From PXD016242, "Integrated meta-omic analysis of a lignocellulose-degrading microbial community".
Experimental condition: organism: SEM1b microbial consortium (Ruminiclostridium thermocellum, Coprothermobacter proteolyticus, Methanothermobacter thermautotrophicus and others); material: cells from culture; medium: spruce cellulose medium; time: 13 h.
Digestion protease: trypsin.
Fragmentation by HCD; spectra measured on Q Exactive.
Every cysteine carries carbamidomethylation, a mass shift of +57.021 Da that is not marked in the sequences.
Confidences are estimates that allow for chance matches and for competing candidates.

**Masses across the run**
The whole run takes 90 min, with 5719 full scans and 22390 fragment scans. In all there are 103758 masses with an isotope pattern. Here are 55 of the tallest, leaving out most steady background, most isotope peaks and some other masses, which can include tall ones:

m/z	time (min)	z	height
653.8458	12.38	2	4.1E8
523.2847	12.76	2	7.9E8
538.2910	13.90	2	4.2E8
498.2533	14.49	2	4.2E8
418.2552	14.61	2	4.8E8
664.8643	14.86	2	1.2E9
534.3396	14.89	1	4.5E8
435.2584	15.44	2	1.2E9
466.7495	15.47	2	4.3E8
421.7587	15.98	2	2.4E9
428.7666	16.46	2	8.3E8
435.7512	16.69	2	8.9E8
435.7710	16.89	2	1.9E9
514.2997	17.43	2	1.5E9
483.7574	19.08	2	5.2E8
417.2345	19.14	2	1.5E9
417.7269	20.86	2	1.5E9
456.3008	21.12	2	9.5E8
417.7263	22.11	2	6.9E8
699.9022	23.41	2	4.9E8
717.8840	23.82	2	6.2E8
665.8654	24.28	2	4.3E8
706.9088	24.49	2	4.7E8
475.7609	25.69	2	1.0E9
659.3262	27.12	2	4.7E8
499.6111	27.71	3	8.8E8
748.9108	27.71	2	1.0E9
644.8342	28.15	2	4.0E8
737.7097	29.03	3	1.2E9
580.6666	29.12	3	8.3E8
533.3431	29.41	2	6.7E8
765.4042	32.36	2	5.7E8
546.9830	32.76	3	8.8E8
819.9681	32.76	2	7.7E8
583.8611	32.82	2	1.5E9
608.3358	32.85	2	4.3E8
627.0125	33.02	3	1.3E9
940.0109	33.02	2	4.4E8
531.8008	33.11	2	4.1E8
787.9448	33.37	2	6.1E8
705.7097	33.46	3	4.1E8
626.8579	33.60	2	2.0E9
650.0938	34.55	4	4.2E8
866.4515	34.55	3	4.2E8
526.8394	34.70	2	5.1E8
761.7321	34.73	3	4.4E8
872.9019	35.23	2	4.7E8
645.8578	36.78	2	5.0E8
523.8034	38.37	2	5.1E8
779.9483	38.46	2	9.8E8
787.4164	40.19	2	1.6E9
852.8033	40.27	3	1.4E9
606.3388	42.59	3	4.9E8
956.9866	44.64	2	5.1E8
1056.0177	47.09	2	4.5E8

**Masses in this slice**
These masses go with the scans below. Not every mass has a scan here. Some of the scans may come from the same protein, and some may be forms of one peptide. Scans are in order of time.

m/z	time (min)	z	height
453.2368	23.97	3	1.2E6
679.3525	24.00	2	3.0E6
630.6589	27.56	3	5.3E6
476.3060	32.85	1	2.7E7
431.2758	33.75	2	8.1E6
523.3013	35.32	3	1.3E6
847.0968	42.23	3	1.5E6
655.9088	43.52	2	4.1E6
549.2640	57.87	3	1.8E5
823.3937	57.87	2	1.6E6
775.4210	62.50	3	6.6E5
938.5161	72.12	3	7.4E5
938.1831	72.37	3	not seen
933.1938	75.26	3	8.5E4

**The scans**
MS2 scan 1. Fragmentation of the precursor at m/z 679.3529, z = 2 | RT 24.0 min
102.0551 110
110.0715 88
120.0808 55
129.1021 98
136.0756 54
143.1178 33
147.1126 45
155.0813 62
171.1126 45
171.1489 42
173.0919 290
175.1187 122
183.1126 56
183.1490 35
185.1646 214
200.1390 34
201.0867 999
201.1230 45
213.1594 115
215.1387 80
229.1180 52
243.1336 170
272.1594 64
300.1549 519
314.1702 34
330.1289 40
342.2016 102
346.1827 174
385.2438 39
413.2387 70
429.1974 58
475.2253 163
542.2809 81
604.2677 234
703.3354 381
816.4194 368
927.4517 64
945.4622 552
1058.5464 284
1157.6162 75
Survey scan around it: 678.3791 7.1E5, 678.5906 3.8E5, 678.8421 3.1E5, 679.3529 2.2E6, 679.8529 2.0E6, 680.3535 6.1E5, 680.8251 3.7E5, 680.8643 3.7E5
Fragment annotation: b(2) 201.0867 | y(8) 945.4622 | b(3) 300.1549 | y(6) 703.3354 | y(7) 816.4194 | a(2) 173.0919 | y(9) 1058.5464 | y(5) 604.2677 | internal VI-CO 185.1646 | y(3) 346.1827 | internal IE 243.1336 | y(4) 475.2253 | y(1) 175.1187 | internal VI 213.1594 | imm(E) 102.0551 | internal EVI 342.2016 | b(5) 542.2809 | internal IE-CO 215.1387 | y(10) 1157.6162 | b(4) 413.2387 | y(8)-H2O 927.4517 | a(3) 272.1594 | internal EV 229.1180 | internal EV-CO 201.1230 | a(4) 385.2438
Sequence: AEVIEIVEEGNR 99%

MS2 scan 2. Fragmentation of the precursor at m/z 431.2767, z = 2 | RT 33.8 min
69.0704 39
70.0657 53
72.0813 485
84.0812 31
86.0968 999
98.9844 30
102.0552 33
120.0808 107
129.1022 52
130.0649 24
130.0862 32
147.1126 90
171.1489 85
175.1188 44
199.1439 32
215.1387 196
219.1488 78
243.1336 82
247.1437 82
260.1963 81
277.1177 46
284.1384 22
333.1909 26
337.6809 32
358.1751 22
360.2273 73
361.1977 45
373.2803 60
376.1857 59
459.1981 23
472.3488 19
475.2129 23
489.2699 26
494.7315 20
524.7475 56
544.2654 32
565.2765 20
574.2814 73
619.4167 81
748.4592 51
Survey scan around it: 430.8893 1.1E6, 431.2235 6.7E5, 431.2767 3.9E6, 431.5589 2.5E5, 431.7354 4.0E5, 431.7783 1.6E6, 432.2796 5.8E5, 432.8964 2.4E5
Fragment annotation: imm(L/I) 86.0968 | imm(V) 72.0813 | a(2) 215.1387 | imm(F) 120.0808 | y(1) 147.1126 | internal FV 247.1437 | b(2) 243.1336 | y(2) 260.1963 | y(5) 619.4167 | internal FV-CO 219.1488 | internal FVL 360.2273 | y(3) 373.2803 | internal EFV 376.1857 | y(1)-H2O 129.1022 | y(6) 748.4592 | internal EF 277.1177 | imm(E) 102.0552 | y(1)-NH3 130.0862 | imm(K-NH3) 84.0812 | b(4) 489.2699 | internal EFV-H2O 358.1751 | y(4) 472.3488
Sequence: IEFVLLK 99%

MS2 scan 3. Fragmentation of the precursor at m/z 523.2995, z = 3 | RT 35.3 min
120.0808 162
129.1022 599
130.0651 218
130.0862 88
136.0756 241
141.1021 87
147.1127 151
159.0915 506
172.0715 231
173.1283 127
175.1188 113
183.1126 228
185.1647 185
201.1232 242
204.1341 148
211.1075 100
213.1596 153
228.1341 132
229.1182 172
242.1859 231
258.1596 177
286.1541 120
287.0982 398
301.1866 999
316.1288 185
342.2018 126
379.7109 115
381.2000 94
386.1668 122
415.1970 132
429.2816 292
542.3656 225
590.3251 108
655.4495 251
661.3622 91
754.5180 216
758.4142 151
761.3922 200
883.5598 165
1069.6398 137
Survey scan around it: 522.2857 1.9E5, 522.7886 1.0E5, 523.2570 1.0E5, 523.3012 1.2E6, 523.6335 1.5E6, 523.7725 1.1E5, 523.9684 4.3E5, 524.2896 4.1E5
Fragment annotation: y(3) 301.1866 | y(1)-H2O 129.1022 | imm(W) 159.0915 | internal NGD 287.0982 | y(4) 429.2816 | y(6) 655.4495 | internal EV-CO 201.1232 | internal NG 172.0715 | internal LK 242.1859 | y(5) 542.3656 | y(7) 754.5180 | internal VI-CO 185.1647 | internal WE 316.1288 | internal VW-CO 258.1596 | internal EV 229.1182 | y(8) 883.5598 | internal VI 213.1596 | y(1) 147.1127 | y(2) 204.1341 | y(9) 1069.6398 | internal VWE 415.1970 | b(2) 228.1341 | internal EVI 342.2018 | internal NGDV 386.1668 | internal VW 286.1541 | b(2)-NH3 211.1075 | y(1)-NH3 130.0862
Sequence: INGDVWEVILKPGK 99%

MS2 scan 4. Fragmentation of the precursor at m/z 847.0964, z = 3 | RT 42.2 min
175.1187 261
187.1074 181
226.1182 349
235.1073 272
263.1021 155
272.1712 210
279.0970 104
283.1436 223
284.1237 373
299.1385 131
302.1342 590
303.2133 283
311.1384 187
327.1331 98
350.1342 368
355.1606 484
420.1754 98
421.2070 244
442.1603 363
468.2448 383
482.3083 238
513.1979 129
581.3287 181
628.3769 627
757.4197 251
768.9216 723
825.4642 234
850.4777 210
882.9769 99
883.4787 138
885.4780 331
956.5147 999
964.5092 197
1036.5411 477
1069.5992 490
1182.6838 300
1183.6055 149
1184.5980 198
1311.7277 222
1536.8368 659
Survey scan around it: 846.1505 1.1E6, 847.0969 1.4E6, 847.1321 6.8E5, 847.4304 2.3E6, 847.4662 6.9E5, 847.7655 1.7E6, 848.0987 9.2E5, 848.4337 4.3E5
Fragment annotation: y(8) 956.5147 | y(13) 2+ 768.9216 | y(13) 1536.8368 | y(5) 628.3769 | b(3) 302.1342 | y(9) 1069.5992 | internal PQE 355.1606 | internal LPQE 468.2448 | b(3)-H2O 284.1237 | internal SDF 350.1342 | internal YYD 442.1603 | internal PQ 226.1182 | y(7) 885.4780 | y(10) 1182.6838 | y(2) 303.2133 | internal DF-CO 235.1073 | y(1) 175.1187 | y(6) 757.4197 | y(14) 2+ 825.4642 | internal FY-CO 283.1436 | y(11) 1311.7277 | y(16) 2+ 964.5092 | internal FY 311.1384 | b(2) 187.1074 | internal PQELI 581.3287 | internal DF 263.1021 | y(15) 2+ iso1 883.4787 | internal YY-CO 299.1385 | internal SDFY 513.1979 | internal YD 279.0970 | y(15) 2+ 882.9769 | internal YY 327.1331
Sequence: VSDFYYDLPQELIAQEPVEKR 99%

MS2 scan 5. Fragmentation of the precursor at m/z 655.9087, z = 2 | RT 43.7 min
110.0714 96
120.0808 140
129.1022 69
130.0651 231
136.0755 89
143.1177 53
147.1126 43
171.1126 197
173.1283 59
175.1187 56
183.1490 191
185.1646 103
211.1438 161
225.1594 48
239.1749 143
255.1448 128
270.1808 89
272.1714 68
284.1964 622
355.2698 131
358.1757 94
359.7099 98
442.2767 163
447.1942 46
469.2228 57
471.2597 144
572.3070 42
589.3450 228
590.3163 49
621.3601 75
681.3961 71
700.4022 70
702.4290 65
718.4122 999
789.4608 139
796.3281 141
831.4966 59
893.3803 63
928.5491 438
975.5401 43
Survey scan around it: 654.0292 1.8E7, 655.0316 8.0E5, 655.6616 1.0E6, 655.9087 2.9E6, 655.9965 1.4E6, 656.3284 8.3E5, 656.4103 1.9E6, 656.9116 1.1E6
Fragment annotation: y(6) 718.4122 | b(3) 284.1964 | y(8) 928.5491 | b(2) 171.1126 | internal PL-CO 183.1490 | internal PL 211.1438 | internal LPPY 471.2597 | y(6) 2+ 359.7099 | internal PPY 358.1757 | internal GIV 270.1808 | imm(Y) 136.0755 | y(5) 621.3601 | internal PLPPYI 681.3961 | y(6)-H2O 700.4022 | y(1)-H2O 129.1022 | y(7) 831.4966 | a(2) 143.1177 | y(1) 147.1126 | internal PPYIT 572.3070
Sequence: IGIVPLPPYITK 99%

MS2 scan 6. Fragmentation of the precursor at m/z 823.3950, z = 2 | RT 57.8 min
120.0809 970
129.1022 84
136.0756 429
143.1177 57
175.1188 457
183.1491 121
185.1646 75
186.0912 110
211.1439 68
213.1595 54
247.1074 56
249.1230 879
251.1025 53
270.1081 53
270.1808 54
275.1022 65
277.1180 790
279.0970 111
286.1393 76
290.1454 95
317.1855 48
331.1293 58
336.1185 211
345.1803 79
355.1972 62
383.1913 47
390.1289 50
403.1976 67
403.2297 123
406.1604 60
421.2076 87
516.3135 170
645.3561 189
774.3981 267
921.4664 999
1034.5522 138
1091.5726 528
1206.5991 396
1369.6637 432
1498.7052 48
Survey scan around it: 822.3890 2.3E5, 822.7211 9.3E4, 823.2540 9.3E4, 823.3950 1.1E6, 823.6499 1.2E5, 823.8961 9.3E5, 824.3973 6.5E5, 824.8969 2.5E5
Fragment annotation: y(7) 921.4664 | imm(F) 120.0809 | a(2) 249.1230 | b(2) 277.1180 | y(9) 1091.5726 | y(1) 175.1188 | y(11) 1369.6637 | imm(Y) 136.0756 | y(10) 1206.5991 | y(6) 774.3981 | internal YDG 336.1185 | y(5) 645.3561 | y(4) 516.3135 | y(8) 1034.5522 | y(3) 403.2297 | internal YD 279.0970 | y(2) 290.1454 | internal DGI 286.1393 | internal FEE 406.1604 | internal YD-CO 251.1025 | y(12) 1498.7052
Sequence: FEYDGIFEEILDR 99%

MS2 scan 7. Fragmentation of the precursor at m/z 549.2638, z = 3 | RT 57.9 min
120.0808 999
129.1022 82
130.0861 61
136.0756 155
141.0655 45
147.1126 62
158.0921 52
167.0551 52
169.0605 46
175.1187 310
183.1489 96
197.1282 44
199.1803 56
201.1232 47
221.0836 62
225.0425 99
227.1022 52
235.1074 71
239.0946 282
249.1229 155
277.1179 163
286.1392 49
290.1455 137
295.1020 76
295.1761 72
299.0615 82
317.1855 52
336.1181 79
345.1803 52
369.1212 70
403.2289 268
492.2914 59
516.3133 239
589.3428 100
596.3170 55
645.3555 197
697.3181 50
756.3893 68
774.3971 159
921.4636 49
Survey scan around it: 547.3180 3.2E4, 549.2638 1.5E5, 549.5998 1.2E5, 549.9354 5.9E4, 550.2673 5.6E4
The same neutral mass as scan 6, in a different charge state and at about the same time. Shared peaks include scan 6's b(2), y(1), y(2), y(3), y(4), y(5), y(6) and y(7).
Fragment annotation: imm(F) 120.0808 | y(1) 175.1187 | y(3) 403.2289 | y(4) 516.3133 | y(5) 645.3555 | b(2) 277.1179 | y(6) 774.3971 | a(2) 249.1229 | imm(Y) 136.0756 | y(2) 290.1455 | internal YDG 336.1181 | y(6)-H2O 756.3893 | y(1)-NH3 158.0921 | y(7) 921.4636 | internal DGI 286.1392
Sequence: FEYDGIFEEILDR 99%

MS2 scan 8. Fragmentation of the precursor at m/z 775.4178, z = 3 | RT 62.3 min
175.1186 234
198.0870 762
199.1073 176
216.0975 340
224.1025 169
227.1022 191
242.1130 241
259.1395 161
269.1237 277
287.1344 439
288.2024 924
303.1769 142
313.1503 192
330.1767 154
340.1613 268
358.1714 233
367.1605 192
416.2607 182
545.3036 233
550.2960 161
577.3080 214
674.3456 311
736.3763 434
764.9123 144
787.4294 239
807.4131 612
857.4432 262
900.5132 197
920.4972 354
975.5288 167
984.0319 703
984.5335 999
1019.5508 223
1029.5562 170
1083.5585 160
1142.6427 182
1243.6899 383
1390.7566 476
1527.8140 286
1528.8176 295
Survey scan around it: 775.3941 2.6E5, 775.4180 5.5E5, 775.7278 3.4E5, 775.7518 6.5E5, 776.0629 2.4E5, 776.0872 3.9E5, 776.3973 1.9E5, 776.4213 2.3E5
Fragment annotation: y(18) 2+ iso1 984.5335 | b(3)-H2O 198.0870 | y(18) 2+ 984.0319 | y(12) 1390.7566 | b(4) 287.1344 | y(11) 1243.6899 | b(3) 216.0975 | y(6) 674.3456 | y(13) iso1 1528.8176 | y(13) 1527.8140 | b(4)-H2O 269.1237 | b(5)-H2O 340.1613 | y(7) 787.4294 | y(1) 175.1186 | y(5) 545.3036 | b(5) 358.1714 | y(19) 2+ 1019.5508 | internal PTAGLH 577.3080 | y(8) 900.5132 | y(10) 1142.6427 | y(4) 416.2607 | internal PT 199.1073 | y(9) 1029.5562 | a(4) 259.1395 | a(5) 330.1767 | y(3) 303.1769
Sequence: GSAAAPTAGLHFTLELLEELAGR 90%
Probably mixed in: MPTVSVIEPEGTYLAWFDIR (3+, m/z 775.39): y(2) 288.2024 | y(4) 550.2960 | y(5) 736.3763 | y(6) 807.4131 | b(8) 857.4432 | y(7) 920.4972 | y(8) 1083.5585

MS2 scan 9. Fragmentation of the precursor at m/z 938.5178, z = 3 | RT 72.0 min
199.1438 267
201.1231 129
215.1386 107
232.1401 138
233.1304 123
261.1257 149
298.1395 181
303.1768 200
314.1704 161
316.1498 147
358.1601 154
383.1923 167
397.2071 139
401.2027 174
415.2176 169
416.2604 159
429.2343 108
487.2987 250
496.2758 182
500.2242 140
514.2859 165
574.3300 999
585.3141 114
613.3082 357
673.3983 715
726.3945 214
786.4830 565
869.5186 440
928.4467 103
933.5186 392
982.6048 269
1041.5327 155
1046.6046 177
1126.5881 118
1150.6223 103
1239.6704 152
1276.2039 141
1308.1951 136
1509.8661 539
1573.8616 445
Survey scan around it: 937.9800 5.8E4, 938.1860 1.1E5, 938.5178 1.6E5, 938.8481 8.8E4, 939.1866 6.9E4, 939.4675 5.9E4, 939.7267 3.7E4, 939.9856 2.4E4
Fragment annotation: y(6) 574.3300 | y(7) 673.3983 | y(8) 786.4830 | y(15)-CH4SO 1509.8661 | y(15) 1573.8616 | y(9)-CH4SO 869.5186 | y(9) 933.5186 | y(10)-CH4SO 982.6048 | b(2) 199.1438 | y(5) 487.2987 | y(3) 303.1768 | b(5)-H2O 496.2758 | internal DSL-H2O 298.1395 | y(10) 1046.6046 | b(4) 401.2027 | internal VDSL 415.2176 | b(4)-H2O 383.1923 | b(5) 514.2859 | b(3) 314.1704 | y(4) 416.2604 | b(11) 1239.6704 | internal IM[Oxidation] 261.1257 | internal DSL 316.1498 | internal TNFH 500.2242 | y(2) 232.1401 | internal SL 201.1231 | internal IM[Oxidation]-CO 233.1304 | b(10) 1126.5881 | internal DSLI 429.2343 | internal IT 215.1386
Sequence: VVDSLITNFHLPESTLIM[Oxidation]LVSALAGR via the M+1 peak 99%

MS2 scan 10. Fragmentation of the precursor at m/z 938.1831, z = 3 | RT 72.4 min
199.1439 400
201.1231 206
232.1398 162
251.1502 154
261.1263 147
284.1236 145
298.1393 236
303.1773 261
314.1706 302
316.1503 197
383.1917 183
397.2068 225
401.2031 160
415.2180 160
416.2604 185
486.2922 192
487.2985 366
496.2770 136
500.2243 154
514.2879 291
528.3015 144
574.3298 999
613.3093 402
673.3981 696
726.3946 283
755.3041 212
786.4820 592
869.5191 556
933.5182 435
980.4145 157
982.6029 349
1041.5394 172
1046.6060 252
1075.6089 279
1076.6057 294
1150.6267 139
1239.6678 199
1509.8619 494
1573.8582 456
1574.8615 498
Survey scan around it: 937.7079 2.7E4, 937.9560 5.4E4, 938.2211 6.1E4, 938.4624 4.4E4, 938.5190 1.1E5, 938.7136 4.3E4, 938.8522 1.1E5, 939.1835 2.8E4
Fragment annotation: y(6) 574.3298 | y(7) 673.3981 | y(8) 786.4820 | y(9)-CH4SO 869.5191 | y(15) iso1 1574.8615 | y(15)-CH4SO 1509.8619 | y(15) 1573.8582 | y(9) 933.5182 | b(2) 199.1439 | y(5) 487.2985 | y(10)-CH4SO 982.6029 | b(3) 314.1706 | b(5) 514.2879 | y(3) 303.1773 | y(10) 1046.6060 | internal DSL-H2O 298.1393 | internal SL 201.1231 | b(11) 1239.6678 | internal DSL 316.1503 | a(5) 486.2922 | y(4) 416.2604 | b(4)-H2O 383.1917 | y(2) 232.1398 | b(4) 401.2031 | internal VDSL 415.2180 | internal TNFH 500.2243 | internal HL 251.1502 | internal IM[Oxidation] 261.1263 | b(5)-H2O 496.2770
Sequence: VVDSLITNFHLPESTLIM[Oxidation]LVSALAGR 99%

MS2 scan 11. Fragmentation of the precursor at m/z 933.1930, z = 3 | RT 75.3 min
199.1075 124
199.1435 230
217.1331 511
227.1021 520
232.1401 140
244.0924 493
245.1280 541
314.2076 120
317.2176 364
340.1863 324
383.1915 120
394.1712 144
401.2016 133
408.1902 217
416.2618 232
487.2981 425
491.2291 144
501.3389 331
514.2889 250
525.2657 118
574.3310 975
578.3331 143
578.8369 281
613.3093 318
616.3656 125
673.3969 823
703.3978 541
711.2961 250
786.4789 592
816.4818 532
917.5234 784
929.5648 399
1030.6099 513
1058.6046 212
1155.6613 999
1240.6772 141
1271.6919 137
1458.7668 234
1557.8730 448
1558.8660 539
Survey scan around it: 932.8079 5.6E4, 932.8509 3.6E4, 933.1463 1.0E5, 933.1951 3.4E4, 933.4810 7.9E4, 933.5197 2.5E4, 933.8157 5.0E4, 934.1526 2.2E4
Fragment annotation: y(6) 574.3310 | y(7) 673.3969 | y(9) 917.5234 | y(8) 786.4789 | y(15) iso1 1558.8660 | y(10) 1030.6099 | y(15) 1557.8730 | y(5) 487.2981 | internal LPE 340.1863 | b(5) 514.2889 | y(4) 416.2618 | b(2) 199.1435 | y(2) 232.1401 | b(4) 401.2016 | b(4)-H2O 383.1915 | internal SLI 314.2076
Sequence: VVDSLITNFHLPESTLIMLVSALAGR via the M+1 peak 80%; alternatively VVDSLITN[Deamidated]FHLPESTLIMLVSALAGR 10%

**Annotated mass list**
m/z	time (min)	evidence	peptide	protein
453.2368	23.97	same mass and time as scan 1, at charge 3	AEVIEIVEEGNR	queA
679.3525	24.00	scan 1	AEVIEIVEEGNR	queA
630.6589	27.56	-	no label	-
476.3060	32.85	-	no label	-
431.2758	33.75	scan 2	IEFVLLK	queA
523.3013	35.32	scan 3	INGDVWEVILKPGK	queA
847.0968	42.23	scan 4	VSDFYYDLPQELIAQEPVEKR	queA
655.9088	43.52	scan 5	IGIVPLPPYITK	queA
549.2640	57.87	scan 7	FEYDGIFEEILDR	queA
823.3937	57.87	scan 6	FEYDGIFEEILDR	queA
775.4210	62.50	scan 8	GSAAAPTAGLHFTLELLEELAGR	queA
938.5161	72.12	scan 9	VVDSLITNFHLPESTLIM[Oxidation]LVSALAGR via the M+1 peak	queA
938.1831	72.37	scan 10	VVDSLITNFHLPESTLIM[Oxidation]LVSALAGR	queA
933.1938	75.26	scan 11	VVDSLITNFHLPESTLIMLVSALAGR via the M+1 peak (uncertain)	queA

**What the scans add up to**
- Scans 1, 2, 3, 4, 5, 6, 7, 8, 9, 10 and 11: 8 peptides of S-adenosylmethionine:tRNA ribosyltransferase-isomerase (queA, A3DE14, Acetivibrio thermocellus). These scans cover residues 3-23, 79-85, 87-100, 117-128, 132-156, 173-195 and 289-314 of its 341 residues.